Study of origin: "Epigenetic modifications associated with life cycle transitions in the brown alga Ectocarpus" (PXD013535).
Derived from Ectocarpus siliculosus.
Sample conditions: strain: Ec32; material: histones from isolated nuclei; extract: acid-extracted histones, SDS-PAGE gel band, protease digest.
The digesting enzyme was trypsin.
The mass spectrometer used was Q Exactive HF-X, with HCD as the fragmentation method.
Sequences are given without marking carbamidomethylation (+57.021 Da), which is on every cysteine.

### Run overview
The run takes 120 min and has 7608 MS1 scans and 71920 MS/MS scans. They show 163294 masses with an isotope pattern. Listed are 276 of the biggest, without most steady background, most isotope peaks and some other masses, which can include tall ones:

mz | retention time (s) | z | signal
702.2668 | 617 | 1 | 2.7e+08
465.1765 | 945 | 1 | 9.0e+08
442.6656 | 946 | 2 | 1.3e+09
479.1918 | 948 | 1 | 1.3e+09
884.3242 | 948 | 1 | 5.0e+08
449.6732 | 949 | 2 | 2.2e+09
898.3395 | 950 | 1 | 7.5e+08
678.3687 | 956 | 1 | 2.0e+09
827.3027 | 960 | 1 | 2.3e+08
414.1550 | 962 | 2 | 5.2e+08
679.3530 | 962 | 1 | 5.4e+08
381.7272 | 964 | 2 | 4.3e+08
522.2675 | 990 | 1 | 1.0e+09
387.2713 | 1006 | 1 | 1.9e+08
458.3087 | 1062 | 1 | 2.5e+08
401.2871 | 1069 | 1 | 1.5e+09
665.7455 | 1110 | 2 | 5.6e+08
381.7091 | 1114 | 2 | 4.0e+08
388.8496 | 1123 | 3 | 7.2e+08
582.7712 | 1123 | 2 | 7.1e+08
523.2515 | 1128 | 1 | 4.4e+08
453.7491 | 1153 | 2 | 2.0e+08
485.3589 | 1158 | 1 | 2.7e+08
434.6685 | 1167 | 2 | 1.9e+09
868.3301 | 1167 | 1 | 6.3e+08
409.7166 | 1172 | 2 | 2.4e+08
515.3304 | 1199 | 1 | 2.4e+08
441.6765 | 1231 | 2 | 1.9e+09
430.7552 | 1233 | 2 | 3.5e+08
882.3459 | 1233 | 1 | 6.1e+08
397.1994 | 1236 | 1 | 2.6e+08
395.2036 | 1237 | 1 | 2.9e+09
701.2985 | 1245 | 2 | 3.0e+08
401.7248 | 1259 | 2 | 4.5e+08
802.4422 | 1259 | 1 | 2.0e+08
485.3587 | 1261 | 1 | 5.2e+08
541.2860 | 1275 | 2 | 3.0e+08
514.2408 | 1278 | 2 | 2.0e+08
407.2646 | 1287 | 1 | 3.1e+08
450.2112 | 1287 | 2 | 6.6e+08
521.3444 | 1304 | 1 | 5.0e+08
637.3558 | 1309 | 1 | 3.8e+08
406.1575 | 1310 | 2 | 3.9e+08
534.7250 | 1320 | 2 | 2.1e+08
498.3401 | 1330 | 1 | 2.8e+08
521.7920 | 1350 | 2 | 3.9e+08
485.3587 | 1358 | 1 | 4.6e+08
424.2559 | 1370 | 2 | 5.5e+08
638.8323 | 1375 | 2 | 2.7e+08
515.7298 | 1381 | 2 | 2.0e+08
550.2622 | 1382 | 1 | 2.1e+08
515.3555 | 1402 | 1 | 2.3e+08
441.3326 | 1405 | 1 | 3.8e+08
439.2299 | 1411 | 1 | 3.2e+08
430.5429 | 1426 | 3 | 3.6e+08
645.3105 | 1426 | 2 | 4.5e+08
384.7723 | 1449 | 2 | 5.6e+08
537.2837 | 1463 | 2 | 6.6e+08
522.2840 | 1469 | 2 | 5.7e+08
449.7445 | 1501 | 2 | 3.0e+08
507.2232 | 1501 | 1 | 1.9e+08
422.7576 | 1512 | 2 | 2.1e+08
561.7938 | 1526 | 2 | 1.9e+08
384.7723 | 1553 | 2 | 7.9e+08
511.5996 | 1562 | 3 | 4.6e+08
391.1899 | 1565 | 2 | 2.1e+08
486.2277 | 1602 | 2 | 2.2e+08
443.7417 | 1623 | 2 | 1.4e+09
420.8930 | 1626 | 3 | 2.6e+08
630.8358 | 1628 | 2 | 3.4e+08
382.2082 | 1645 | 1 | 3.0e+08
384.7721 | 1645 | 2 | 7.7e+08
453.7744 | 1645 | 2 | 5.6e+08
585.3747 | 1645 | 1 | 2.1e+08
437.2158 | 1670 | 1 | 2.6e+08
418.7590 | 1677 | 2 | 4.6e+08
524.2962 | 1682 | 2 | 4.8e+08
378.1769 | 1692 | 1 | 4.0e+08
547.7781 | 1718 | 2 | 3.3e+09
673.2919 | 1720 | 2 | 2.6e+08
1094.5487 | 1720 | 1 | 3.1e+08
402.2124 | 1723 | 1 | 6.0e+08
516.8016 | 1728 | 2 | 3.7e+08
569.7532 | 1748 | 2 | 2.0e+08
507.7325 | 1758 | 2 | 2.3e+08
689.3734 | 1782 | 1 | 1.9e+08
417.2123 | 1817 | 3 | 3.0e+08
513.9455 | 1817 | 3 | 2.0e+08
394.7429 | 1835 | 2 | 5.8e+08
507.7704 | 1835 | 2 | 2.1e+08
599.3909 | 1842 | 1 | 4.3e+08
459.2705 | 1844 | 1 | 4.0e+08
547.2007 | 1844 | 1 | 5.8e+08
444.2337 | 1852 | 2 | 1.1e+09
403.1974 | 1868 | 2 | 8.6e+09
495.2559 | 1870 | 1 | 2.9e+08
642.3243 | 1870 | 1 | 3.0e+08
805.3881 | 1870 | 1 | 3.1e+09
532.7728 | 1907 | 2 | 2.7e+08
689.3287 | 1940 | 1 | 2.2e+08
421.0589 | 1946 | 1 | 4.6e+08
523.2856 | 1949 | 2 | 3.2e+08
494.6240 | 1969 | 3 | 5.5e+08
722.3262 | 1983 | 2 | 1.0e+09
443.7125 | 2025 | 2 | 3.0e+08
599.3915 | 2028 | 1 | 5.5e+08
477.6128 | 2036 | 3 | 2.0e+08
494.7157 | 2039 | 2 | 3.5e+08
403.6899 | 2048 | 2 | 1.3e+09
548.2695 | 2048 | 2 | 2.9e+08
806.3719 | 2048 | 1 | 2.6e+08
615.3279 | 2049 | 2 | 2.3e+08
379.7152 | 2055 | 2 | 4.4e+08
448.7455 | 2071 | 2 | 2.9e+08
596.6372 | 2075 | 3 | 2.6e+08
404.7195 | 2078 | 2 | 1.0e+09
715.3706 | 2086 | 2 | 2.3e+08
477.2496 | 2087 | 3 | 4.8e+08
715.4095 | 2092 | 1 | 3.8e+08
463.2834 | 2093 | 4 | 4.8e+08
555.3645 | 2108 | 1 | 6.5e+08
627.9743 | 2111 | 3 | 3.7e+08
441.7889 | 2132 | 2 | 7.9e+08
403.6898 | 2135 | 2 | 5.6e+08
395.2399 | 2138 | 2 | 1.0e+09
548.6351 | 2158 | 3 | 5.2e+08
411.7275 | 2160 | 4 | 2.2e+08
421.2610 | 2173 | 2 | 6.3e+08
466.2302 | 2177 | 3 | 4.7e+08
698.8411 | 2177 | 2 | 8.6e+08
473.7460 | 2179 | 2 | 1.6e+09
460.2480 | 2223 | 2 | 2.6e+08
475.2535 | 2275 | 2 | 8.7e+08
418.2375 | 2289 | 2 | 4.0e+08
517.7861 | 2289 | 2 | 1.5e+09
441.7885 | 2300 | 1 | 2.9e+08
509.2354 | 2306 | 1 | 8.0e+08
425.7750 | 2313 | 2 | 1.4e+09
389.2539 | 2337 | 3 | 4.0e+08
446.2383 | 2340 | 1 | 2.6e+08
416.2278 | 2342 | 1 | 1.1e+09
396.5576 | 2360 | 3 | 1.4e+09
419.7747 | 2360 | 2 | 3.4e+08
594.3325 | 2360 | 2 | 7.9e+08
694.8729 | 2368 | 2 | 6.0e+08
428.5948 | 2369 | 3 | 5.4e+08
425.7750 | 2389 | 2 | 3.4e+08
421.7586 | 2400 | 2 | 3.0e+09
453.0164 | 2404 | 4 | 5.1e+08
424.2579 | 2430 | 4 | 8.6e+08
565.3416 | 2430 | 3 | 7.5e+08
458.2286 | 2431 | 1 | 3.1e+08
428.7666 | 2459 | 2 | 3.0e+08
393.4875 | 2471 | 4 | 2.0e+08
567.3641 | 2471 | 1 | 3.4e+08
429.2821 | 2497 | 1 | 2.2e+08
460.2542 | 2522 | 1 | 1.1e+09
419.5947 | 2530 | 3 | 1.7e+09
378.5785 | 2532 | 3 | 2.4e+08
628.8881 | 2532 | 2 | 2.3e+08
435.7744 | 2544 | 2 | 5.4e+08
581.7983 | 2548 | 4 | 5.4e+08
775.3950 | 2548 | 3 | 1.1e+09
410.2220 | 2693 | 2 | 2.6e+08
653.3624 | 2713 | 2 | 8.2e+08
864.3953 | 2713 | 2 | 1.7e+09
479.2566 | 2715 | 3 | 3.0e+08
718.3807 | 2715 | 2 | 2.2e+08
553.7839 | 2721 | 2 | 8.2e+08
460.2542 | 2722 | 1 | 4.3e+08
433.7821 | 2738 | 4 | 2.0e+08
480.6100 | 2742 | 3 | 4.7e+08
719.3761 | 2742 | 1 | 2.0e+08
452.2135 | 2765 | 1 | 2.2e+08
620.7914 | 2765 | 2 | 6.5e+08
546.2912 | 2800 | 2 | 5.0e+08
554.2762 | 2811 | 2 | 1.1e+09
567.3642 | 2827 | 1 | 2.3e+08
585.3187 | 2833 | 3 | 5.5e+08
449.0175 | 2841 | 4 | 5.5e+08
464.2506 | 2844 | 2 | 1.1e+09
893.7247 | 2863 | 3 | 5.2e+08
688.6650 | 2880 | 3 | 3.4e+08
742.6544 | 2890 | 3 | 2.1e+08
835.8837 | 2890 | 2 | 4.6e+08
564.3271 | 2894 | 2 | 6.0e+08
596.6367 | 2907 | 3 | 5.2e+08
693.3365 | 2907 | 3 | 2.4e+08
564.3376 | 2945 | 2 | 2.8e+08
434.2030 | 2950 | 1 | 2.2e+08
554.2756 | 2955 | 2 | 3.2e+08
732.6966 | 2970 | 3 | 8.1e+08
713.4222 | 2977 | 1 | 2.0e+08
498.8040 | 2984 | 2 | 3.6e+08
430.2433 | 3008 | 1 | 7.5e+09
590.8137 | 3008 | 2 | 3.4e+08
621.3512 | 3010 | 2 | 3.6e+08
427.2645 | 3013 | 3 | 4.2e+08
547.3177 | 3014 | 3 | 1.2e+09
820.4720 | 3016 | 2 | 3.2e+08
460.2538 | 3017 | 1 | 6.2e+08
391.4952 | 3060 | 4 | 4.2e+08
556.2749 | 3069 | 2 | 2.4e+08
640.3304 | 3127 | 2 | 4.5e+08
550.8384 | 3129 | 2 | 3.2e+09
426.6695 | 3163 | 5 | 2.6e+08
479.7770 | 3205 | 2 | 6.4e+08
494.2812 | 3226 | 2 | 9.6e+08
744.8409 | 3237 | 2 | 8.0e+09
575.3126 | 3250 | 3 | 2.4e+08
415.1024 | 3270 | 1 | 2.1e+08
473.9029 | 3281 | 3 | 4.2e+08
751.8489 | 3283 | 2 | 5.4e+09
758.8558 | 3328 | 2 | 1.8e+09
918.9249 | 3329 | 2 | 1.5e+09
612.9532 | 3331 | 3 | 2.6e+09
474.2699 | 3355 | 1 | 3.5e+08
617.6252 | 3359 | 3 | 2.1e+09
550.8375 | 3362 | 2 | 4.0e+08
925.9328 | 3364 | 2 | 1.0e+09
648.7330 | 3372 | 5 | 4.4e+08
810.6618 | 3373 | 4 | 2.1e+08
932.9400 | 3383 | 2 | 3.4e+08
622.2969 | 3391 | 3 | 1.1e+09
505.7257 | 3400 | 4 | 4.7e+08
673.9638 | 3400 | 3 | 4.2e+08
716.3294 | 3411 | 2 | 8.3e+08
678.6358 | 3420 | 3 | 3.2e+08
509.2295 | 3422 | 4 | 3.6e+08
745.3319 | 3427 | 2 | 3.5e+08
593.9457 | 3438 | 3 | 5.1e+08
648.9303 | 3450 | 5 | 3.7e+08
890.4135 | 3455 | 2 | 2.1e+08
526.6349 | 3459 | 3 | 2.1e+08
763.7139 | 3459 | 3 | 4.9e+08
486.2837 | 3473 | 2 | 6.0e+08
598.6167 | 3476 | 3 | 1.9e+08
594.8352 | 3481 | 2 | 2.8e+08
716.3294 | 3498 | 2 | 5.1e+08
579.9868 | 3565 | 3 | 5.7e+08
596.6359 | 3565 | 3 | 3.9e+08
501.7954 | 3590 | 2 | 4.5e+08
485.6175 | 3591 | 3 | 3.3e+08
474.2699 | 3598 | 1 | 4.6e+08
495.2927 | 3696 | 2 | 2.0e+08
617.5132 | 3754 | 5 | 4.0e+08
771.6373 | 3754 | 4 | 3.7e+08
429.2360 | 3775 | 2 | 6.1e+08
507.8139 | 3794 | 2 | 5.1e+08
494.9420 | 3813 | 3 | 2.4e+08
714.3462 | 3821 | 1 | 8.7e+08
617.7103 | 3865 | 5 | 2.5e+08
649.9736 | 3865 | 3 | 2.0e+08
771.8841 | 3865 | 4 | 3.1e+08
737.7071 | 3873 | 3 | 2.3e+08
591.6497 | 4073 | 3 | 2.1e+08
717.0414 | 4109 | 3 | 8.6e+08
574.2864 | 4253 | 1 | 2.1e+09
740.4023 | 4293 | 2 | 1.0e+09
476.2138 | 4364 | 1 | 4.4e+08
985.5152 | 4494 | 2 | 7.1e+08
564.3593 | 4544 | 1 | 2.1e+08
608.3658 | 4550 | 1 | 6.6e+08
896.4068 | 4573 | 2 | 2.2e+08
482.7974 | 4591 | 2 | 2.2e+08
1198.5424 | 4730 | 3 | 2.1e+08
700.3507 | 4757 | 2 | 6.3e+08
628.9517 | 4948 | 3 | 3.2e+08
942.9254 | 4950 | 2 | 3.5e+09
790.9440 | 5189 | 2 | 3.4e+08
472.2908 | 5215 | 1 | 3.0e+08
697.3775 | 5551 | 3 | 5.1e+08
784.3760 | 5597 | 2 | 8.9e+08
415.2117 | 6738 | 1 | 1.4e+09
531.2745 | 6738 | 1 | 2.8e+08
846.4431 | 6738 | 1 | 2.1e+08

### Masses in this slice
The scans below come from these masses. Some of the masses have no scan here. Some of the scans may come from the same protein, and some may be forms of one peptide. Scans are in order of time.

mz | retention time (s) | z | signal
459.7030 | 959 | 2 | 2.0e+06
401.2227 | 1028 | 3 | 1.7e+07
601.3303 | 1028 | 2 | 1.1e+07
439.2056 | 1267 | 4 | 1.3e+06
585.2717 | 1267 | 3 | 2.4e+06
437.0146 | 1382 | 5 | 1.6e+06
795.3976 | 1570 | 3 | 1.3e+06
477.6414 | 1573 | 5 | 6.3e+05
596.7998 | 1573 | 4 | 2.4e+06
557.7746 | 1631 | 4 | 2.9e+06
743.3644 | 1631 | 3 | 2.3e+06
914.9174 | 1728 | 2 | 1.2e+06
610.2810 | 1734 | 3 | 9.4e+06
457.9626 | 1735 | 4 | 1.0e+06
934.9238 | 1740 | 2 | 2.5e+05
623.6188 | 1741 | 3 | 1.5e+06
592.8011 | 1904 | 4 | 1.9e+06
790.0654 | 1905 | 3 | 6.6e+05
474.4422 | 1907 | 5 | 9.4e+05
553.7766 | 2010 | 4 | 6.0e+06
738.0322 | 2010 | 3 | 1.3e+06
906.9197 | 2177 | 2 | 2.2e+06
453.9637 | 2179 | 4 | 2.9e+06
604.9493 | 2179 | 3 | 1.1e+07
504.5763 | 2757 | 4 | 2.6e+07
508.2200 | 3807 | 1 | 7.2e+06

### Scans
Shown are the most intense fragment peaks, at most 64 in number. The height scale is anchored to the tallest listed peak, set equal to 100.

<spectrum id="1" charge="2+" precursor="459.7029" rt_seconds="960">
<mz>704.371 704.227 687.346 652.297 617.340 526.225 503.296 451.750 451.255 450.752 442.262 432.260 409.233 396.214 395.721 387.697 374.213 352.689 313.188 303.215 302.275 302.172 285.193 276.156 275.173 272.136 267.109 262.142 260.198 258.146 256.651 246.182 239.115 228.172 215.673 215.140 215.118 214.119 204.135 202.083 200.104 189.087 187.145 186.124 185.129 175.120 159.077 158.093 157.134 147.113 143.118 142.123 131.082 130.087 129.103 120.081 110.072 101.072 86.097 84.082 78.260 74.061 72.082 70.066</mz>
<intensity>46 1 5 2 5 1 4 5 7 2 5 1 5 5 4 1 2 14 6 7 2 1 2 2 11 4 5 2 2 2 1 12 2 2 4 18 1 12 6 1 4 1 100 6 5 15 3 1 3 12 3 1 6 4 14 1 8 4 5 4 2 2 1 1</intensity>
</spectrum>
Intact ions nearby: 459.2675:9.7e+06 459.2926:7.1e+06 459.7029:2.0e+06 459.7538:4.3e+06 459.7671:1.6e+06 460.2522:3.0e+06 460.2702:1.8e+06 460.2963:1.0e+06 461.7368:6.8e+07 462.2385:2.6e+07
ID: HETASMDK (probable, 90%)
Source protein: Glutamine synthetase (Esi_0188_0004, D7FPA6)
Ions assigned: y1 147.113, y2 262.142, y6 652.297, b2 267.109, b5 526.225, y1-18 129.103, y1-17 130.087, a2 239.115, imm. T 74.061, imm. K-17 84.082, imm. H 110.072

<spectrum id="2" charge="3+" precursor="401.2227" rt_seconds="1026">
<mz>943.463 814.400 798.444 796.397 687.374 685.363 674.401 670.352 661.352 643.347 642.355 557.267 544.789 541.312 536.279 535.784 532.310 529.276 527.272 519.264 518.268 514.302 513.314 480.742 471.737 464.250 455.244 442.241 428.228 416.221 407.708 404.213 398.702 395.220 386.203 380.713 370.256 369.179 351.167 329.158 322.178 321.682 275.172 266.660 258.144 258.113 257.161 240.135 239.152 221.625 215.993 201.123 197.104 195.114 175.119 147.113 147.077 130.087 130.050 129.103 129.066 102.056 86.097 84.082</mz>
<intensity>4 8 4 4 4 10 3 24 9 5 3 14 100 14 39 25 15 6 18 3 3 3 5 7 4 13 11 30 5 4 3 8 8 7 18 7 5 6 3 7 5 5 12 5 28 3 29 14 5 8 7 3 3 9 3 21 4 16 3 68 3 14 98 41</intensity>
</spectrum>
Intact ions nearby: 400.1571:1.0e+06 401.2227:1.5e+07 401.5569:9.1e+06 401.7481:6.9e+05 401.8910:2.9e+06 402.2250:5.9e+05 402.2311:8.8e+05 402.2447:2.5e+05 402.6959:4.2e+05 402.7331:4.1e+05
ID: IGRDVEKEQK (confident, 99%)
Source protein: Glutamine synthetase (Esi_0188_0004, D7FPA6)
Ions assigned: y1 147.113, y2 275.172, y3 404.213, y4 532.310, y4^2 266.660, y5 661.352, y6^2 380.713, y9^2 544.789, b4 442.241, b4^2 221.625, b5 541.312, b6 670.352, b7 798.444, b8^2 464.250, y1-18 129.103, y1-17 130.087, y2-18 257.161, y2-17 258.144, y3-18 386.203, y4-18 514.302, y5-18 643.347, y5-18^2 322.178, y9-18^2 535.784, y9-17^2 536.279, b8-18^2 455.244, a5 513.314, a6 642.355, precursor-18^3 395.220, internal-GRD 329.158, internal-GRDV 428.228, imm. K-17 84.082, imm. L/I 86.097, imm. E 102.056

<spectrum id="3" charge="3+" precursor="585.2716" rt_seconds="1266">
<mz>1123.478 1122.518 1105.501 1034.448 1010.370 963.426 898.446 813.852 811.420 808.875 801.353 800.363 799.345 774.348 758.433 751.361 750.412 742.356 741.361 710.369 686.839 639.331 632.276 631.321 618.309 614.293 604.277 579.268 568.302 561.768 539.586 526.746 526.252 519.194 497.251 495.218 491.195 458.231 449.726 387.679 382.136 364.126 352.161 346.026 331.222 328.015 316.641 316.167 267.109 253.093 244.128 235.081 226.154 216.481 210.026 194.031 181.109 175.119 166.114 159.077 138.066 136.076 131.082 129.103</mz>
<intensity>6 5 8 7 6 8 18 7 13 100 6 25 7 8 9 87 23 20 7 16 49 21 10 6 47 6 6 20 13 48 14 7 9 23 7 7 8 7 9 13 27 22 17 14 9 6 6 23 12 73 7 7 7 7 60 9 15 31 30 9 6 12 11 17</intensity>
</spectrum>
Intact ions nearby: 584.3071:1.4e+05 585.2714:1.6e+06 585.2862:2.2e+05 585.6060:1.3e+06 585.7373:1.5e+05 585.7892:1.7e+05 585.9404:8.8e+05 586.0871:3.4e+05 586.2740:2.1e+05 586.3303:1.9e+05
ID: HDEHIAAYGEGNERR (confident, 99%)
Source protein: Glutamine synthetase (Esi_0188_0004, D7FPA6)
Ions assigned: y1 175.119, y2 331.222, y2^2 166.114, y5 631.321, y5^2 316.167, y9^2 526.252, y10^2 561.768, y11^2 618.309, y12^2 686.839, y12^3 458.231, y13^2 751.361, y14^2 808.875, y14^3 539.586, b2 253.093, b3 382.136, b4 519.194, b5 632.276, b5^2 316.641, b6^2 352.161, b7 774.348, b7^2 387.679, b10 1123.478, y6-18 742.356, y7-17 800.363, y8-17 963.426, y10-17 1105.501, b2-18 235.081, b3-18 364.126, precursor-18^3 579.268, internal-EH 267.109, internal-DEHI 495.218, imm. Y 136.076

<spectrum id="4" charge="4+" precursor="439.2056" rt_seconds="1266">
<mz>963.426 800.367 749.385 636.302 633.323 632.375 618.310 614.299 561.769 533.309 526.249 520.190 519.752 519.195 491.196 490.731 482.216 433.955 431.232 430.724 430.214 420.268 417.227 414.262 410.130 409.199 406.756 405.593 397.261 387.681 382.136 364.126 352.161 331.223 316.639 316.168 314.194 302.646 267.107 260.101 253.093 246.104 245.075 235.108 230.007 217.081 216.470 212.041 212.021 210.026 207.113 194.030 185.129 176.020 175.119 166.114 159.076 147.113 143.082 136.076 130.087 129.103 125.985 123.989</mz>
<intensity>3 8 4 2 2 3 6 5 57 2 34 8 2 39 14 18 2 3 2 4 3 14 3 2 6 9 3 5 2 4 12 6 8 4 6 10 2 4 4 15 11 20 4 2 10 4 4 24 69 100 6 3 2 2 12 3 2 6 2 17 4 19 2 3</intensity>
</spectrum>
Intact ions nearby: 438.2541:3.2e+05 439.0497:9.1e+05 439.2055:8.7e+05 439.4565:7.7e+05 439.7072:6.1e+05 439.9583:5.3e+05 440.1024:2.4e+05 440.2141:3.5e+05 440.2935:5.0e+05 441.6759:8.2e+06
Same neutral mass as scan 3, in a different charge state and at about the same time. The peaks in common include that scan's b7^2, y1, y2, y2^2, y5^2, y9^2, y10^2 and y11^2.
ID: HDEHIAAYGEGNERR (confident, 99%)
Source protein: Glutamine synthetase (Esi_0188_0004, D7FPA6)
Ions assigned: y1 175.119, y2 331.223, y2^2 166.114, y5^2 316.168, y7^2 409.199, y8^2 490.731, y9^2 526.249, y10^2 561.769, y11^2 618.310, b2 253.093, b3 382.136, b4 519.195, b4^2 260.101, b6^2 352.161, b6^3 235.108, b7^2 387.681, y2-17 314.194, y5-17 614.299, y7-17 800.367, y8-17 963.426, y8-17^2 482.216, b3-18 364.126, internal-AA 143.082, internal-IA 185.129, internal-DE-28 217.081, internal-DE 245.075, internal-EH 267.107, imm. Y 136.076

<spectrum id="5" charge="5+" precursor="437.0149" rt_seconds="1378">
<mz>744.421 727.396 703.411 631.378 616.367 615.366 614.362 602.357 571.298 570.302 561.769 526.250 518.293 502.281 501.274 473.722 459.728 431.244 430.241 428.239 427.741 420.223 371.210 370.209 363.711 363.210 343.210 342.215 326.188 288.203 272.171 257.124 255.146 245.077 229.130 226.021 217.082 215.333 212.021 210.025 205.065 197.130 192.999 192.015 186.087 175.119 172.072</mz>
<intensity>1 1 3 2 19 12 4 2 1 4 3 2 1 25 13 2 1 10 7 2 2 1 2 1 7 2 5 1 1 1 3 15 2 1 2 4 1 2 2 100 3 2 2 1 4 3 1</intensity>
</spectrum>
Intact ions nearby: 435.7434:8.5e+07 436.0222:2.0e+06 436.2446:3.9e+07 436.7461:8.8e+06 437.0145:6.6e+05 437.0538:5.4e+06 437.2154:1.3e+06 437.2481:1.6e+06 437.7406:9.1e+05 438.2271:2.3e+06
Compared with scan 4, this peptide measures about 427.24 Da heavier. Recurring here: scan 4's y1, y9^2 and y10^2. Moved by the same mass, divided by the ion's charge: that scan's b4^2 to 473.722 (b8^2 here).
ID: LGEKHDEHIAAYGEGNERR (possible, 60%)
Source protein: Glutamine synthetase (Esi_0188_0004, D7FPA6), if the peptide is right
Ions assigned: y1 175.119, y9^2 526.250, y10^2 561.769, b8^2 473.722
Looks chimeric with: AGQIASAPR, charge 2, m/z 435.74; its peaks: b3 257.124, y2 272.171, y3 343.210, b4 370.209, y4 430.241, y5 501.274, y6 614.362

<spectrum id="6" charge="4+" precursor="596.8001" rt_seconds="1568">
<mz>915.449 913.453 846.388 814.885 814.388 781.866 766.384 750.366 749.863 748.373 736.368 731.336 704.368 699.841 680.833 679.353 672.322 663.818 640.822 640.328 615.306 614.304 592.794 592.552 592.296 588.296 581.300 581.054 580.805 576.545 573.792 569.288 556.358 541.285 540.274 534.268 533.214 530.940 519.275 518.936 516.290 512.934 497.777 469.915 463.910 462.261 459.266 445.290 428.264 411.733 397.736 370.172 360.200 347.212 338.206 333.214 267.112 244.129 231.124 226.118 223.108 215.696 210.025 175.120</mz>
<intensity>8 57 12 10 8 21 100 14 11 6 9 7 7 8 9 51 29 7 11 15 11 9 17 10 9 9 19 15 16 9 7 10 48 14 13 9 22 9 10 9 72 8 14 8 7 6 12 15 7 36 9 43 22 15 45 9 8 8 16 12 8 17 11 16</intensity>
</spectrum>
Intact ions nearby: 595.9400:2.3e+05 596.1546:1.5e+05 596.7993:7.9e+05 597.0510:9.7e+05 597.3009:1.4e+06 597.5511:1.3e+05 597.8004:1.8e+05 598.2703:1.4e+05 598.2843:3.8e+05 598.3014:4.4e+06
ID: RLTGKHETASM(ox)DKFSYGVANR (confident, 99%)
Source protein: Glutamine synthetase (Esi_0188_0004, D7FPA6)
Ions assigned: y1 175.120, y3 360.200, y4 459.266, y5 516.290, y6 679.353, y7 766.384, y8 913.453, y13^2 731.336, y14^2 781.866, y15^2 846.388, b4 428.264, b5 556.358, b6^2 347.212, b7^2 411.733, b8^2 462.261, b9^2 497.777, b10^2 541.285, b12^2 672.322, b13^2 736.368, b14^3 540.274, b15^3 569.288, y7-18 748.373, y15-64^2 814.388, b6-18^2 338.206, b12-17^2 663.818, precursor-64^4 580.805, precursor-18^4 592.296, precursor-17^4 592.552, internal-DK 244.129, internal-HE 267.112, precursor-64^4+i 581.054, precursor-64^4+2i 581.300, y15-64^2+i 814.885

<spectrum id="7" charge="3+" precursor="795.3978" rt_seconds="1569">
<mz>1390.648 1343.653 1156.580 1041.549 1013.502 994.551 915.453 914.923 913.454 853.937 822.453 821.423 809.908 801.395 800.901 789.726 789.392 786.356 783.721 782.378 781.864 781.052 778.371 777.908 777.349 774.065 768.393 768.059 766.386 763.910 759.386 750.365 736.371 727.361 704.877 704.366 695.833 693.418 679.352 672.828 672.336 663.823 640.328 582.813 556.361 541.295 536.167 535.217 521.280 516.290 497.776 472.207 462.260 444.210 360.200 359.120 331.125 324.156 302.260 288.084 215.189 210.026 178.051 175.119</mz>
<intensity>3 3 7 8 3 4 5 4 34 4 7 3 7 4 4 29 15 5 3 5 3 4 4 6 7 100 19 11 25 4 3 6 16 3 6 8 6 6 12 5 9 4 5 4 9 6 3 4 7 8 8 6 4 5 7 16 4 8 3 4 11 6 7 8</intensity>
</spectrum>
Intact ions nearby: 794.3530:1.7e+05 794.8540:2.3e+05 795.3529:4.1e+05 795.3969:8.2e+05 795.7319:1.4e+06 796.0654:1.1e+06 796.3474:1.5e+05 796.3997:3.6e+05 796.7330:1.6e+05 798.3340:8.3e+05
Same neutral mass as scan 6, at another charge and at about the same time. Recurring here: scan 6's b13^2, y1, y3, y5, y6, y7, y8 and y14^2.
ID: RLTGKHETASM(ox)DKFSYGVANR (confident, 99%)
Source protein: Glutamine synthetase (Esi_0188_0004, D7FPA6)
Ions assigned: y1 175.119, y3 360.200, y5 516.290, y6 679.352, y7 766.386, y8 913.454, y9 1041.549, y9^2 521.280, y10 1156.580, y12 1390.648, y12^2 695.833, y14^2 781.864, y16^2 914.923, b5 556.361, b6 693.418, b7 822.453, b8^2 462.260, b9 994.551, b9^2 497.776, b10^2 541.295, b12 1343.653, b13^2 736.371, b14^2 809.908, b13-18^2 727.361, b14-18^2 800.901, b14-17^2 801.395, precursor-64^3 774.065, precursor-18^3 789.392, precursor-17^3 789.726

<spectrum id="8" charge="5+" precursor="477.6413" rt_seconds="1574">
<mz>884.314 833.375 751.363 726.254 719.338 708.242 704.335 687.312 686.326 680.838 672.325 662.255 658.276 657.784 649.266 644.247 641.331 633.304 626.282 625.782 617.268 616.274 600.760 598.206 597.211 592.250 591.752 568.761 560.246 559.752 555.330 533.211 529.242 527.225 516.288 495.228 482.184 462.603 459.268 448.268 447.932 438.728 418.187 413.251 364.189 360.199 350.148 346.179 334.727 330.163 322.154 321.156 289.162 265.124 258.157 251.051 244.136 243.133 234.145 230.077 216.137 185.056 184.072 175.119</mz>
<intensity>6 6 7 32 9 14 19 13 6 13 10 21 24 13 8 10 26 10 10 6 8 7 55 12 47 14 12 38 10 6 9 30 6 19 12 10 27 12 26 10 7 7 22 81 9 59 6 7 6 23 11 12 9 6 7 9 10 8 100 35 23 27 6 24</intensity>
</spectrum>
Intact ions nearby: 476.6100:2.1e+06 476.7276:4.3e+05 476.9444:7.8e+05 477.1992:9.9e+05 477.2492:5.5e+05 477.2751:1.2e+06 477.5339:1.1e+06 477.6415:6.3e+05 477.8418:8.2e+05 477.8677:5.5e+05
The same neutral mass as scan 6, in a different charge state and at about the same time. Recurring here: scan 6's b12^2, y1, y3, y4 and y5.
ID: RLTGKHETASM(ox)DKFSYGVANR (probable, 90%)
Source protein: Glutamine synthetase (Esi_0188_0004, D7FPA6)
Ions assigned: y1 175.119, y2 289.162, y3 360.199, y4 459.268, y5 516.288, b12^2 672.325, y12-17^2 687.312

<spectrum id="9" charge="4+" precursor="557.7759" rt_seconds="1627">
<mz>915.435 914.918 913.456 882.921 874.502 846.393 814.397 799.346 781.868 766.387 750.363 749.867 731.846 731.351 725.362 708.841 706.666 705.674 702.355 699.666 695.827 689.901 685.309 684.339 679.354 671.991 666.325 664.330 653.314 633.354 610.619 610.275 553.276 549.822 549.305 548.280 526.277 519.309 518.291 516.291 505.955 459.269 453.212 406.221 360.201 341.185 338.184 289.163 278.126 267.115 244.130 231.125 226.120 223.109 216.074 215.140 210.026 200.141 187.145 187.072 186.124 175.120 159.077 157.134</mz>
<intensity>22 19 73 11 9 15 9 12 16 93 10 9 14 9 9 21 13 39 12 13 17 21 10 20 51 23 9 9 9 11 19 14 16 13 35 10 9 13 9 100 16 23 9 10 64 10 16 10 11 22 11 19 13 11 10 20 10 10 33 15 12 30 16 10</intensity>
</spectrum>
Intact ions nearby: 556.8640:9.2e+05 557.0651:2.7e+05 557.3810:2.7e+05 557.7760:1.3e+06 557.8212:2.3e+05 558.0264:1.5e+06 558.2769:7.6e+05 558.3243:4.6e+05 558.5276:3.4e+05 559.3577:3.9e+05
Against scan 8, this peptide measures about 156.10 Da lighter. The peaks in common include scan 8's y1, y2, y3, y4 and y5.
ID: LTGKHETASM(ox)DKFSYGVANR (confident, 99%)
Source protein: Glutamine synthetase (Esi_0188_0004, D7FPA6)
Ions assigned: y1 175.120, y2 289.163, y3 360.201, y4 459.269, y5 516.291, y6 679.354, y7 766.387, y8 913.456, y12^2 695.827, y13^2 731.351, y14^2 781.868, y15^2 846.393, y16^2 914.918, y18^3 671.991, y19^3 705.674, b2 215.140, y14-64^2 749.867, y15-64^2 814.397, y16-64^2 882.921, b5-18 519.309, a2 187.145, precursor-18^4 553.276, internal-TG 159.077, internal-GK 186.124, internal-DK 244.130, y13^2+i 731.846, y14-64^2+i 750.363

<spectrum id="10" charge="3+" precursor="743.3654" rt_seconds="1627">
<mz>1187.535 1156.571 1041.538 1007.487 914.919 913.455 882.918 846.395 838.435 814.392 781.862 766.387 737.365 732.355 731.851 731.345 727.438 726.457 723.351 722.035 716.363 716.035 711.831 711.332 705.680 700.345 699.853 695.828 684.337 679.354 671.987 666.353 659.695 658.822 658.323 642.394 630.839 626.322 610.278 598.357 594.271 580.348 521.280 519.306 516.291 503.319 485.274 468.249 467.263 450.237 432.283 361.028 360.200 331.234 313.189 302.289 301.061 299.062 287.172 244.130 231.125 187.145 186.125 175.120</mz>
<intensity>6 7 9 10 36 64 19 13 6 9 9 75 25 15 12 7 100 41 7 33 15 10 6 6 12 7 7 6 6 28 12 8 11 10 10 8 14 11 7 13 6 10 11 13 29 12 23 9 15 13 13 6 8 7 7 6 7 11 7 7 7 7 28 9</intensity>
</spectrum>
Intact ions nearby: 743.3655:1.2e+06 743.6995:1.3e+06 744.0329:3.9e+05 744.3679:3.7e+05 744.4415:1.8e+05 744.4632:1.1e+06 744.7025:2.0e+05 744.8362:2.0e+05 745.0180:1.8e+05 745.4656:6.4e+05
Same neutral mass as scan 9, at another charge and at about the same time. The peaks in common include scan 9's y7, y8, y12^2, y13^2, y14^2, y15^2, y16^2 and y18^3.
ID: LTGKHETASM(ox)DKFSYGVANR (confident, 99%)
Source protein: Glutamine synthetase (Esi_0188_0004, D7FPA6)
Ions assigned: y1 175.120, y3 360.200, y5 516.291, y6 679.354, y7 766.387, y8 913.455, y9 1041.538, y9^2 521.280, y10 1156.571, y12^2 695.828, y13^2 731.345, y14^2 781.862, y15^2 846.395, y16^2 914.919, y18^2 1007.487, y18^3 671.987, b6 666.353, b8 838.435, b11 1187.535, b11^2 594.271, b12^2 658.323, b13^2 731.851, y15-64^2 814.392, y16-64^2 882.918, b5-18 519.306, b13-17^2 723.351, a2 187.145, precursor-64^3 722.035, precursor-18^3 737.365, internal-GK 186.125, internal-DK 244.130, internal-TGK 287.172, b12^2+i 658.822, b13^2+i 732.355

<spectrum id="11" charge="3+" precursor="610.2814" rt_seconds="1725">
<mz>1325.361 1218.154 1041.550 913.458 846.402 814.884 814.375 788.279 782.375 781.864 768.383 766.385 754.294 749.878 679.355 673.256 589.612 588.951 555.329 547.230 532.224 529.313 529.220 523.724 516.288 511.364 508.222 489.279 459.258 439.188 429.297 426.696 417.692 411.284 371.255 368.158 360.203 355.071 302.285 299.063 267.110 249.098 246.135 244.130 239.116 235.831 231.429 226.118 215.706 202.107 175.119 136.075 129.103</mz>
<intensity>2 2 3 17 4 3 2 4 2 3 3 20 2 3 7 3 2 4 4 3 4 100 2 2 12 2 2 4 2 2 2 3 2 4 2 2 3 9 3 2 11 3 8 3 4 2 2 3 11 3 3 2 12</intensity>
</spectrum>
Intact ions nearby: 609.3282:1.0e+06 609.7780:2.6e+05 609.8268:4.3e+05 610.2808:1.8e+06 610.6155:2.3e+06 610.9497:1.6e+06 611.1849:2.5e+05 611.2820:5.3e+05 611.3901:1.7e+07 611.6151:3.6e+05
Relative to scan 10, this peptide measures about 399.25 Da lighter. The peaks in common include that scan's y3, y5, y6, y7, y8, y9, y14^2 and y15^2. Shifted by that mass, divided by the ion's charge: scan 10's b8 to 439.188 (b4 here), b11 to 788.279 (b7 here), b13^2 to 532.224 (b9^2 here).
ID: HETASM(ox)DKFSYGVANR (confident, 99%)
Source protein: Glutamine synthetase (Esi_0188_0004, D7FPA6)
Ions assigned: y1 175.119, y3 360.203, y5 516.288, y6 679.355, y7 766.385, y8 913.458, y9 1041.550, y14^2 781.864, y15^2 846.402, b2 267.110, b3 368.158, b4 439.188, b6 673.256, b7 788.279, b9^2 532.224, b2-18 249.098, b5-18 508.222, b9-17^2 523.724, a2 239.116, precursor-64^3 588.951, imm. Y 136.075

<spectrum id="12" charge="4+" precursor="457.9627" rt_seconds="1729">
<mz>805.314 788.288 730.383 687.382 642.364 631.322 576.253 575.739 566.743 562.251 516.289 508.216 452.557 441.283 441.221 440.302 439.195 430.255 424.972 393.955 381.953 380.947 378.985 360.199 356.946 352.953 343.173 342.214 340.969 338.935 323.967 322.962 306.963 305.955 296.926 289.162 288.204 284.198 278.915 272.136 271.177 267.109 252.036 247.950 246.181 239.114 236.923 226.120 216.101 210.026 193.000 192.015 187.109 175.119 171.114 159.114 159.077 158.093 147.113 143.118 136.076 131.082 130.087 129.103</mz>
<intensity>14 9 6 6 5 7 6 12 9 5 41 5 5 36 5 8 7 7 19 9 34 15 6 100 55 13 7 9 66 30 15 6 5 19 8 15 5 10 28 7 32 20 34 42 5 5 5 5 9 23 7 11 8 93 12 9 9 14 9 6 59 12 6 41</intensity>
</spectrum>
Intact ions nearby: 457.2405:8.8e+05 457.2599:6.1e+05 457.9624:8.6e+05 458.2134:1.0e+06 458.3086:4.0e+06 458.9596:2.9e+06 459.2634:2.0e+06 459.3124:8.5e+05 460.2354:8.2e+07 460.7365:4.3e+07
The same neutral mass as scan 11, in a different charge state and at about the same time. Shared peaks include that scan's b2, b4, b7, y1, y3 and y5.
ID: HETASM(ox)DKFSYGVANR (confident, 99%)
Source protein: Glutamine synthetase (Esi_0188_0004, D7FPA6)
Ions assigned: y1 175.119, y2 289.162, y3 360.199, y5 516.289, b2 267.109, b4 439.195, b7 788.288, y1-17 158.093, y2-17 272.136, y3-17 343.173, b5-18 508.216, b10-18^2 566.743, a2 239.114, imm. Y 136.076

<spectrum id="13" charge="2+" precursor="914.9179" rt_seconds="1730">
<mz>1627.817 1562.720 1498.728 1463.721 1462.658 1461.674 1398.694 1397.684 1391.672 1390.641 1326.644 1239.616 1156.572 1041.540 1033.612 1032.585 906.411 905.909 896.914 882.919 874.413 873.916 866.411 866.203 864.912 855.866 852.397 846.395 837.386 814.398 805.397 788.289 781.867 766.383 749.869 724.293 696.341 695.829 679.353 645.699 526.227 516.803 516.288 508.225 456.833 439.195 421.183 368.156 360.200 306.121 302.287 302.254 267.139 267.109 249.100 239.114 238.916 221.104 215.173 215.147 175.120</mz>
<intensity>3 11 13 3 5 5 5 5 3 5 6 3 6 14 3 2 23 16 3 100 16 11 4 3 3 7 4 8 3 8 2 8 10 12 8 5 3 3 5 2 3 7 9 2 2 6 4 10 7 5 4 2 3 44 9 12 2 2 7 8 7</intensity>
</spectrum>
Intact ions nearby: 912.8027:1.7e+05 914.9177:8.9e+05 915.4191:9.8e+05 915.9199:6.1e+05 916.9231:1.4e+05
The same neutral mass as scan 12, at another charge and at about the same time. Recurring here: that scan's b2, b4, b7, y1, y3 and y5.
ID: HETASM(ox)DKFSYGVANR (confident, 99%)
Source protein: Glutamine synthetase (Esi_0188_0004, D7FPA6)
Ions assigned: y1 175.120, y3 360.200, y5 516.288, y6 679.353, y7 766.383, y9 1041.540, y10 1156.572, y12 1390.641, y12^2 695.829, y13 1461.674, y14 1562.720, y14^2 781.867, y15^2 846.395, b2 267.109, b3 368.156, b4 439.195, b5 526.227, b7 788.289, y11-64 1239.616, y12-64 1326.644, y13-64 1397.684, y14-64 1498.728, y14-64^2 749.869, y15-18^2 837.386, b2-18 249.100, b4-18 421.183, b7-64 724.293, a2 239.114, precursor-64^2 882.919, precursor-18^2 905.909, precursor-17^2 906.411, y13-64+i 1398.694

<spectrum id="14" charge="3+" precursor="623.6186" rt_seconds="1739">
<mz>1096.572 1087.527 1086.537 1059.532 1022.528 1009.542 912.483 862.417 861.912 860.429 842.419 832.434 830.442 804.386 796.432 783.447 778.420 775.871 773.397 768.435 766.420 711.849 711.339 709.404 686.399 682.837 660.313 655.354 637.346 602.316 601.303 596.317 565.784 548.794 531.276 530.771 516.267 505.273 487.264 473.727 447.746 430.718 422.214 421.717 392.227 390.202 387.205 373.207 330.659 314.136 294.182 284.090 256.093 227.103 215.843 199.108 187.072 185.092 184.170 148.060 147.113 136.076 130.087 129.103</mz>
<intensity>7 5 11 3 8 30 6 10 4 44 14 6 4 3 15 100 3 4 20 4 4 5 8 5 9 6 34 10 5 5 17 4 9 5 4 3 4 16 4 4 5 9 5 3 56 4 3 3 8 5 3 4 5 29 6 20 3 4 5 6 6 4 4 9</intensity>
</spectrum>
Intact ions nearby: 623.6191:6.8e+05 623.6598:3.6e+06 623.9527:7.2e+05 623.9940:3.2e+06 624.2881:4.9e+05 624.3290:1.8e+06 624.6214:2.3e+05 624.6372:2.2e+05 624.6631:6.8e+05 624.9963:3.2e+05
ID: LGEKHDEHIAAYGEGNE (probable, 90%)
Source protein: Glutamine synthetase (Esi_0188_0004, D7FPA6)
Ions assigned: y1 148.060, b8^2 473.727, b9 1059.532, b10^2 565.784, b11^2 601.303, b12^2 682.837, b13^2 711.339, b14^2 775.871, b15^2 804.386, imm. Y 136.076

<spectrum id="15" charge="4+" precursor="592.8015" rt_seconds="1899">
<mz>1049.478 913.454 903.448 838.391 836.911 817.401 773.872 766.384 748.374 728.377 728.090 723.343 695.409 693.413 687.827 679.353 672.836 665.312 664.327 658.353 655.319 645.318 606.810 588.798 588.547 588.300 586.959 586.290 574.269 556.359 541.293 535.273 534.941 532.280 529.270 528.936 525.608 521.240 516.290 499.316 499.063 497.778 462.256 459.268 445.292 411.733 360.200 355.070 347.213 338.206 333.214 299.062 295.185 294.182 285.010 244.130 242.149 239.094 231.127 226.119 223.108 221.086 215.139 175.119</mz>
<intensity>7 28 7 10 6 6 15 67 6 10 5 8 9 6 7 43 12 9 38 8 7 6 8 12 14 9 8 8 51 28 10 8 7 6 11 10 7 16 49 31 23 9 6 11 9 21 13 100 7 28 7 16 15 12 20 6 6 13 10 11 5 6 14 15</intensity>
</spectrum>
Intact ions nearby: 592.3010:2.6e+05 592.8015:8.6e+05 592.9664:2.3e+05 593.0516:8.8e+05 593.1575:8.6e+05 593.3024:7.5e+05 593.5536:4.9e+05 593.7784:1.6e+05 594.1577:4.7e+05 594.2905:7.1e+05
Relative to scan 8, this peptide measures about 15.99 Da lighter. Shared peaks include that scan's y1, y3, y4 and y5. Moved by the same mass, divided by the ion's charge: that scan's b12^2 to 664.327.
ID: RLTGKHETASMDKFSYGVANR (confident, 99%)
Source protein: Glutamine synthetase (Esi_0188_0004, D7FPA6)
Ions assigned: y1 175.119, y3 360.200, y4 459.268, y5 516.290, y6 679.353, y7 766.384, y8 913.454, y12^2 687.827, y13^2 723.343, y14^2 773.872, y15^2 838.391, b5 556.359, b6 693.413, b6^2 347.213, b7^2 411.733, b8^2 462.256, b9^2 497.778, b10^2 541.293, b11^2 606.810, b12^2 664.327, b13^2 728.377, b14^3 534.941, y7-18 748.374, b6-18^2 338.206, b10-18^2 532.280, b12-18^2 655.319, b15-17^2 836.911, precursor-18^4 588.300, precursor-17^4 588.547, internal-LT 215.139, internal-DK 244.130, b14^3+i 535.273, precursor-17^4+i 588.798

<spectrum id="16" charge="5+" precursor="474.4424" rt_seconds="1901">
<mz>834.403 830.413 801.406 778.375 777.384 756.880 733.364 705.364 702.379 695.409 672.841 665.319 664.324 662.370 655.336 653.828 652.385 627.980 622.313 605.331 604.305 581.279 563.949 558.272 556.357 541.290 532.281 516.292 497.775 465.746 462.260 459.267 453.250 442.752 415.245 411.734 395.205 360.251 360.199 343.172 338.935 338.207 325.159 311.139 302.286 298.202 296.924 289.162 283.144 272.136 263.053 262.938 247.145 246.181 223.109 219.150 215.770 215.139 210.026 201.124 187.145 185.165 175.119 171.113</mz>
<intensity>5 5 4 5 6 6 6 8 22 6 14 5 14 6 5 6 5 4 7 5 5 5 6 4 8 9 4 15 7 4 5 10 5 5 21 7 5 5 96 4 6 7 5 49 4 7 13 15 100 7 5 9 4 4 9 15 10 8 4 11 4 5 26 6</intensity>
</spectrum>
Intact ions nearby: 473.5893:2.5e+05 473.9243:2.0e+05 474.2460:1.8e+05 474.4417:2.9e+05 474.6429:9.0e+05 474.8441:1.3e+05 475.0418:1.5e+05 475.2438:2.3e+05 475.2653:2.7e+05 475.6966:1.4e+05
The same neutral mass as scan 15, in a different charge state and at about the same time. Recurring here: that scan's b8^2, b9^2, b10^2, b12^2, y1, y3, y4 and y5.
ID: RLTGKHETASMDKFSYGVANR (confident, 99%)
Source protein: Glutamine synthetase (Esi_0188_0004, D7FPA6)
Ions assigned: y1 175.119, y2 289.162, y3 360.199, y4 459.267, y5 516.292, b5 556.357, b7^2 411.734, b8^2 462.260, b9^2 497.775, b10^2 541.290, b12^2 664.324, b15^3 563.949, y2-17 272.136, y3-17 343.172, b6-18^2 338.207, b8-18^2 453.250, b10-18^2 532.281, internal-KHE 395.205

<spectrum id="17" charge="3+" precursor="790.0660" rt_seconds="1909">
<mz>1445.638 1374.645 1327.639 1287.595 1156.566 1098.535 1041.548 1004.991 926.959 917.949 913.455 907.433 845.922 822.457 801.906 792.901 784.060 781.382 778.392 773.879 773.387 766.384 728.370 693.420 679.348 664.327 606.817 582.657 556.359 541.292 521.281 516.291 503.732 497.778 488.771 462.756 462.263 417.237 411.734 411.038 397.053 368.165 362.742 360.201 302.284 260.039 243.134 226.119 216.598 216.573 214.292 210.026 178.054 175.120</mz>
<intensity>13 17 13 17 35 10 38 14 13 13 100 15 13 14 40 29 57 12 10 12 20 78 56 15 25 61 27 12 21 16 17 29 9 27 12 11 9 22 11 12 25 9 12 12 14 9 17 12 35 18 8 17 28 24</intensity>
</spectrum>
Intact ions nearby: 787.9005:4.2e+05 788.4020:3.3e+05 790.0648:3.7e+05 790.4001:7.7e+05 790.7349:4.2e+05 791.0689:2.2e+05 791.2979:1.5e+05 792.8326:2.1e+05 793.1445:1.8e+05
The same neutral mass as scan 16, at another charge and at about the same time. Recurring here: that scan's b7^2, b8^2, b9^2, b10^2, b12^2, y1, y3 and y5.
ID: RLTGKHETASMDKFSYGVANR (confident, 99%)
Source protein: Glutamine synthetase (Esi_0188_0004, D7FPA6)
Ions assigned: y1 175.120, y3 360.201, y5 516.291, y6 679.348, y7 766.384, y8 913.455, y9 1041.548, y9^2 521.281, y10 1156.566, y11 1287.595, y12 1374.645, y14^2 773.879, b5 556.359, b6 693.420, b7 822.457, b7^2 411.734, b8^2 462.263, b9^2 497.778, b10^2 541.292, b11^2 606.817, b12 1327.639, b12^2 664.327, b13^2 728.370, b14^2 801.906, b16^2 926.959, b18^2 1004.991, b9-18^2 488.771, b14-18^2 792.901, b16-18^2 917.949, precursor-18^3 784.060

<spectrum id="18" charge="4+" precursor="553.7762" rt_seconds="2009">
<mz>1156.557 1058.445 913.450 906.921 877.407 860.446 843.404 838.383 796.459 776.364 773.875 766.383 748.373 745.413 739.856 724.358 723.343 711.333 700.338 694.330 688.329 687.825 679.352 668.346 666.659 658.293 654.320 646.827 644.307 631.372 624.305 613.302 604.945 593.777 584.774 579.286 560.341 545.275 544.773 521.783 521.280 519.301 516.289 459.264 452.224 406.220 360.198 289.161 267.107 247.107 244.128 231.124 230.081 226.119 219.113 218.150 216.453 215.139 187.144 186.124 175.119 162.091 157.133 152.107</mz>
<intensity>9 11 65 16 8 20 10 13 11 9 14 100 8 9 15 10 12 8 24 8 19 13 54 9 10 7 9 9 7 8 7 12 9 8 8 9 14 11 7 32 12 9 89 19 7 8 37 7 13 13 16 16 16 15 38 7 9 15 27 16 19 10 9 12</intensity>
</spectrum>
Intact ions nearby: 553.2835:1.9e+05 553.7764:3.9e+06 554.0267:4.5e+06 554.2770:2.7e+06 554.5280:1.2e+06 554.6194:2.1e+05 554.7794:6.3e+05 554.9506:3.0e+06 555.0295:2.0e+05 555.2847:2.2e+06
Compared with scan 10, this peptide measures about 16.00 Da lighter. Recurring here: that scan's y1, y3, y5, y6, y7, y8, y9^2 and y10. Moved by the same mass, divided by the ion's charge: that scan's y12^2 to 687.825, y13^2 to 723.343, y14^2 to 773.875, y15^2 to 838.383, y16^2 to 906.921.
ID: LTGKHETASMDKFSYGVANR (confident, 99%)
Source protein: Glutamine synthetase (Esi_0188_0004, D7FPA6)
Ions assigned: y1 175.119, y2 289.161, y3 360.198, y4 459.264, y5 516.289, y6 679.352, y7 766.383, y8 913.450, y9^2 521.280, y10 1156.557, y11^2 644.307, y12^2 687.825, y13^2 723.343, y14^2 773.875, y15^2 838.383, y16^2 906.921, y16^3 604.945, y18^3 666.659, y19^3 700.338, b2 215.139, b16^2 877.407, y7-18 748.373, b5-18 519.301, a2 187.144, internal-GK 186.124, internal-DK 244.128, internal-HE 267.107, internal-GKHE 452.224, y12^2+i 688.329

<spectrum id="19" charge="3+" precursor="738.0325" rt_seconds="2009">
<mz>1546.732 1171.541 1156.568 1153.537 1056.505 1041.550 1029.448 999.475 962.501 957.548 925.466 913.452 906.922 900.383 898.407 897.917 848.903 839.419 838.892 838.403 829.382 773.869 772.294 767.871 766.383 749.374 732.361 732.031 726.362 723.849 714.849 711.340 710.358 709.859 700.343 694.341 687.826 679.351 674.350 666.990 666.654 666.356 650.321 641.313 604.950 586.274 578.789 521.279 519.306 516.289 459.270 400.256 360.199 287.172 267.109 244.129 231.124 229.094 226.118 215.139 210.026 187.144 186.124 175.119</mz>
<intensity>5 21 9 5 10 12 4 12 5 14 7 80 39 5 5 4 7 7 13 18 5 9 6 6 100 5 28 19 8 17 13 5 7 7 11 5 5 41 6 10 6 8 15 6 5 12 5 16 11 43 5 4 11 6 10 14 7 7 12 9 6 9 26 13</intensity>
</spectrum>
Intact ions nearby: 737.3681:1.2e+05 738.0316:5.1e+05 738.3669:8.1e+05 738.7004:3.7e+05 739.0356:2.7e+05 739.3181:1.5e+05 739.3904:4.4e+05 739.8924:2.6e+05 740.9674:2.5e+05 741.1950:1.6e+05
Same neutral mass as scan 18, in a different charge state and at about the same time. Recurring here: scan 18's y7, y8, y9^2, y10, y12^2, y14^2, y16^2 and y18^3.
ID: LTGKHETASMDKFSYGVANR (confident, 99%)
Source protein: Glutamine synthetase (Esi_0188_0004, D7FPA6)
Ions assigned: y1 175.119, y3 360.199, y4 459.270, y5 516.289, y6 679.351, y7 766.383, y8 913.452, y9 1041.550, y9^2 521.279, y10 1156.568, y10^2 578.789, y12^2 687.826, y14 1546.732, y14^2 773.869, y16^2 906.922, y18^2 999.475, y18^3 666.654, b2 215.139, b4 400.256, b6 666.356, b9 925.466, b10 1056.505, b11 1171.541, b11^2 586.274, b12^2 650.321, b13^2 723.849, b15^2 848.903, y15-18^2 829.382, y16-18^2 897.917, y16-17^2 898.407, b5-18 519.306, b11-18 1153.537, b12-18^2 641.313, b13-18^2 714.849, a2 187.144, precursor-18^3 732.031, precursor-17^3 732.361, internal-GK 186.124, internal-DK 244.129, internal-HE 267.109, internal-TGK 287.172, y18^3+i 666.990

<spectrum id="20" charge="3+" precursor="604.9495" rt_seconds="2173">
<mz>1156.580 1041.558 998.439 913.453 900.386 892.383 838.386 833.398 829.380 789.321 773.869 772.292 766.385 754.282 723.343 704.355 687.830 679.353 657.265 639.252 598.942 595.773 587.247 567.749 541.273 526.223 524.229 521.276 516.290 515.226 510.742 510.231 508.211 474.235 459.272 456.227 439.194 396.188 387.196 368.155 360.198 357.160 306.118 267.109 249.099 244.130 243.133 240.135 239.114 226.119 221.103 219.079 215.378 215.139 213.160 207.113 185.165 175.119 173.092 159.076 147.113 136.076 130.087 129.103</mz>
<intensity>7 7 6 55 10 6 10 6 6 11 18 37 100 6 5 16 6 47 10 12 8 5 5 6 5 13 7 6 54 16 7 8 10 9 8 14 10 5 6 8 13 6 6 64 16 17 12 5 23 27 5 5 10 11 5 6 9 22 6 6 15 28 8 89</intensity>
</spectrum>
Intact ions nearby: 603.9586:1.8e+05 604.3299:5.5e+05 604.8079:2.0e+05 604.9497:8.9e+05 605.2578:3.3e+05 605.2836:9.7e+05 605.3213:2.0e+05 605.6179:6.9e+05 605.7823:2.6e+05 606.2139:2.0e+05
Relative to scan 13, the neutral mass is about 15.99 Da lighter. Recurring here: that scan's b5, y1, y3, y5, y6, y7, y9 and y10. Shifted by that mass, divided by the ion's charge: scan 13's b7 to 772.292, y12^2 to 687.830, y14^2 to 773.869, y15^2 to 838.386.
ID: HETASMDKFSYGVANR (confident, 99%)
Source protein: Glutamine synthetase (Esi_0188_0004, D7FPA6)
Ions assigned: y1 175.119, y3 360.198, y4 459.272, y5 516.290, y6 679.353, y7 766.385, y8 913.453, y9 1041.558, y9^2 521.276, y10 1156.580, y12^2 687.830, y13^2 723.343, y14^2 773.869, y15^2 838.386, b2 267.109, b3 368.155, b4 439.194, b5 526.223, b6 657.265, b7 772.292, b8 900.386, b9^2 524.229, b10^2 567.749, y15-18^2 829.380, b2-18 249.099, b5-18 508.211, b6-18 639.252, b7-18 754.282, b9-18^2 515.226, a2 239.114, precursor-18^3 598.942, internal-AS 159.076, internal-TA 173.092, internal-SM 219.079, internal-DK 244.130, imm. Y 136.076

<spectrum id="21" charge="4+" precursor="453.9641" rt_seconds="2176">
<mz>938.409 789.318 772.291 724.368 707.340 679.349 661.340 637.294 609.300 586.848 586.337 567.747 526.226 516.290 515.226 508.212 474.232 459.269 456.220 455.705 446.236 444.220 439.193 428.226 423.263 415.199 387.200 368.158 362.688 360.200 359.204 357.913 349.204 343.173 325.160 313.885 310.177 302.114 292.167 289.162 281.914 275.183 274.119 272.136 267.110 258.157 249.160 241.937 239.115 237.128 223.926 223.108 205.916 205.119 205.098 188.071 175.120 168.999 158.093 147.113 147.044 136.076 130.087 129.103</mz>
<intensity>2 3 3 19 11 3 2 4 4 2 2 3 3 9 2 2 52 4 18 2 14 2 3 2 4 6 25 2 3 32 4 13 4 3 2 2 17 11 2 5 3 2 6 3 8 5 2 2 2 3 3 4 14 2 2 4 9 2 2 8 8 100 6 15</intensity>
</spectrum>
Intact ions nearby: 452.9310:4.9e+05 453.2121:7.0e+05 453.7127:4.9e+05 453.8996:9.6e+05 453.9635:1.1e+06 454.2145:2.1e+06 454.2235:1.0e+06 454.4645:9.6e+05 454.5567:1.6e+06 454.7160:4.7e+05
The same neutral mass as scan 20, at another charge and at about the same time. Shared peaks include scan 20's b5, b7, b10^2, y1, y3, y4, y5 and y6.
ID: HETASMDKFSYGVANR (confident, 99%)
Source protein: Glutamine synthetase (Esi_0188_0004, D7FPA6)
Ions assigned: y1 175.120, y2 289.162, y3 360.200, y4 459.269, y5 516.290, y6 679.349, b2 267.110, b3 368.158, b4 439.193, b5 526.226, b7 772.291, b10^2 567.747, y1-17 158.093, y2-17 272.136, y3-17 343.173, b5-18 508.212, b9-18^2 515.226, a2 239.115, imm. Y 136.076

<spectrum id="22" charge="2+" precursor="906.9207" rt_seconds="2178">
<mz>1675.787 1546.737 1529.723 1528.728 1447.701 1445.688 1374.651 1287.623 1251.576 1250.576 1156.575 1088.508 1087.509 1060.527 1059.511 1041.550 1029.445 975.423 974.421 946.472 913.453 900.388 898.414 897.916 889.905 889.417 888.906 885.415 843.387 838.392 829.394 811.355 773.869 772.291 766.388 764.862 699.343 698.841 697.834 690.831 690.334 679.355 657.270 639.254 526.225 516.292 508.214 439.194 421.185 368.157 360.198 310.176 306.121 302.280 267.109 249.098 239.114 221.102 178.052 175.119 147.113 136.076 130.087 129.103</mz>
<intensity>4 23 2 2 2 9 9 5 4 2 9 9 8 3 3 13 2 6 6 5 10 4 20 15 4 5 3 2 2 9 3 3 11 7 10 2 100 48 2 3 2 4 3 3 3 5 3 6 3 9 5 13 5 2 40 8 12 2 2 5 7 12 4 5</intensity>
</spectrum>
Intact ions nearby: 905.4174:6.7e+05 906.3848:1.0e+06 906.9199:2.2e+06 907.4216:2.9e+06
The same neutral mass as scan 20, at another charge and at about the same time. Recurring here: that scan's y5, y6, y7, y8, y9, y10, y14^2 and y15^2.
ID: HETASMDKFSYGVANR (confident, 99%)
Source protein: Glutamine synthetase (Esi_0188_0004, D7FPA6)
Ions assigned: y1 175.119, y3 360.198, y5 516.292, y6 679.355, y7 766.388, y8 913.453, y9 1041.550, y10 1156.575, y11 1287.623, y12 1374.651, y13 1445.688, y14 1546.737, y14^2 773.869, y15 1675.787, y15^2 838.392, b2 267.109, b3 368.157, b4 439.194, b5 526.225, b6 657.270, b7 772.291, b8 900.388, y14-18 1528.728, y14-17 1529.723, y14-18^2 764.862, y15-18^2 829.394, b2-18 249.098, b4-18 421.185, b5-18 508.214, b6-18 639.254, b9-18 1029.445, b15-17^2 811.355, a2 239.114, precursor-18^2 897.916, precursor-17^2 898.414, imm. Y 136.076

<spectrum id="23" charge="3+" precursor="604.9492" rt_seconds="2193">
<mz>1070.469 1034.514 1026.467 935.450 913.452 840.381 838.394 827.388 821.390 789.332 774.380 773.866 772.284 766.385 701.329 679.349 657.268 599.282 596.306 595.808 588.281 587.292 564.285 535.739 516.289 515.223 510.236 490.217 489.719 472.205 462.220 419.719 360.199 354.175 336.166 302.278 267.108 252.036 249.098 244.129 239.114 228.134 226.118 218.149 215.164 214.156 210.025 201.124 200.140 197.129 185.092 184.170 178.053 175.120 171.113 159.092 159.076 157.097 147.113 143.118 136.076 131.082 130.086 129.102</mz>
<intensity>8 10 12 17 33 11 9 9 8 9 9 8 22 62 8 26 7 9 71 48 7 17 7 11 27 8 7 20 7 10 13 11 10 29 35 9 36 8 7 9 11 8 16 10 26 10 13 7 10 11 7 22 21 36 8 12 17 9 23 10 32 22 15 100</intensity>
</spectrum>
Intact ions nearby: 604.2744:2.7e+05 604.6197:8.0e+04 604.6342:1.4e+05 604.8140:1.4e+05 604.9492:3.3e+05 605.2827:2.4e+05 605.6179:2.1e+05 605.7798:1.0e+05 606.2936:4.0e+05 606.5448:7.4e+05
The same precursor as scan 20 and at about the same time. Shared peaks include scan 20's y1, y3, y5, y6, y7, y8, y14^2 and y15^2.
ID: HETASMDKFSYGVANR (confident, 99%)
Source protein: Glutamine synthetase (Esi_0188_0004, D7FPA6)
Ions assigned: y1 175.120, y3 360.199, y5 516.289, y6 679.349, y7 766.385, y8 913.452, y14^2 773.866, y15^2 838.394, b2 267.108, b6 657.268, b7 772.284, b2-18 249.098, b9-18^2 515.223, a2 239.114, precursor-17^3 599.282, internal-GVA 228.134, imm. Y 136.076

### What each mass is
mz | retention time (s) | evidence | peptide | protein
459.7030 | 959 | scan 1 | HETASMDK | Glutamine synthetase (D7FPA6)
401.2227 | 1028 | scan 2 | IGRDVEKEQK | Glutamine synthetase (D7FPA6)
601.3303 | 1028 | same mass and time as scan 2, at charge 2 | IGRDVEKEQK | Glutamine synthetase (D7FPA6)
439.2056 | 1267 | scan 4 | HDEHIAAYGEGNERR | Glutamine synthetase (D7FPA6)
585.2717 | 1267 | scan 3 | HDEHIAAYGEGNERR | Glutamine synthetase (D7FPA6)
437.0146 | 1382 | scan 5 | LGEKHDEHIAAYGEGNERR (uncertain) | Glutamine synthetase (D7FPA6), if the peptide is right
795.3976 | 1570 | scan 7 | RLTGKHETASM(ox)DKFSYGVANR | Glutamine synthetase (D7FPA6)
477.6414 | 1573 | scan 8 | RLTGKHETASM(ox)DKFSYGVANR | Glutamine synthetase (D7FPA6)
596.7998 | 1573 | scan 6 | RLTGKHETASM(ox)DKFSYGVANR | Glutamine synthetase (D7FPA6)
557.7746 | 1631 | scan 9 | LTGKHETASM(ox)DKFSYGVANR | Glutamine synthetase (D7FPA6)
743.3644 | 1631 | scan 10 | LTGKHETASM(ox)DKFSYGVANR | Glutamine synthetase (D7FPA6)
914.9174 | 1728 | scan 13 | HETASM(ox)DKFSYGVANR | Glutamine synthetase (D7FPA6)
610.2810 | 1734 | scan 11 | HETASM(ox)DKFSYGVANR | Glutamine synthetase (D7FPA6)
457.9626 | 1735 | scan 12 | HETASM(ox)DKFSYGVANR | Glutamine synthetase (D7FPA6)
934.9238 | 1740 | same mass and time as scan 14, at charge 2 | LGEKHDEHIAAYGEGNE | Glutamine synthetase (D7FPA6)
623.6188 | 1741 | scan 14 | LGEKHDEHIAAYGEGNE | Glutamine synthetase (D7FPA6)
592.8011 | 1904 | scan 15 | RLTGKHETASMDKFSYGVANR | Glutamine synthetase (D7FPA6)
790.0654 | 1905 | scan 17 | RLTGKHETASMDKFSYGVANR | Glutamine synthetase (D7FPA6)
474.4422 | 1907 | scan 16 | RLTGKHETASMDKFSYGVANR | Glutamine synthetase (D7FPA6)
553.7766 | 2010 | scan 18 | LTGKHETASMDKFSYGVANR | Glutamine synthetase (D7FPA6)
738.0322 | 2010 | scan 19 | LTGKHETASMDKFSYGVANR | Glutamine synthetase (D7FPA6)
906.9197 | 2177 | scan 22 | HETASMDKFSYGVANR | Glutamine synthetase (D7FPA6)
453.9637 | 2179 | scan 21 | HETASMDKFSYGVANR | Glutamine synthetase (D7FPA6)
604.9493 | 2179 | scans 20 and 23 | HETASMDKFSYGVANR | Glutamine synthetase (D7FPA6)
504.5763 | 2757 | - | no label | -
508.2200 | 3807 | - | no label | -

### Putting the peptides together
- Scans 1, 2, 3, 4, 6, 7, 8, 9, 10, 11, 12, 13, 14, 15, 16, 17, 18, 19, 20, 21, 22 and 23: 7 peptides of Glutamine synthetase (Esi_0188_0004, D7FPA6). These scans cover residues 283-321 and 327-336 of its 363 residues. Scan 5 may belong here too.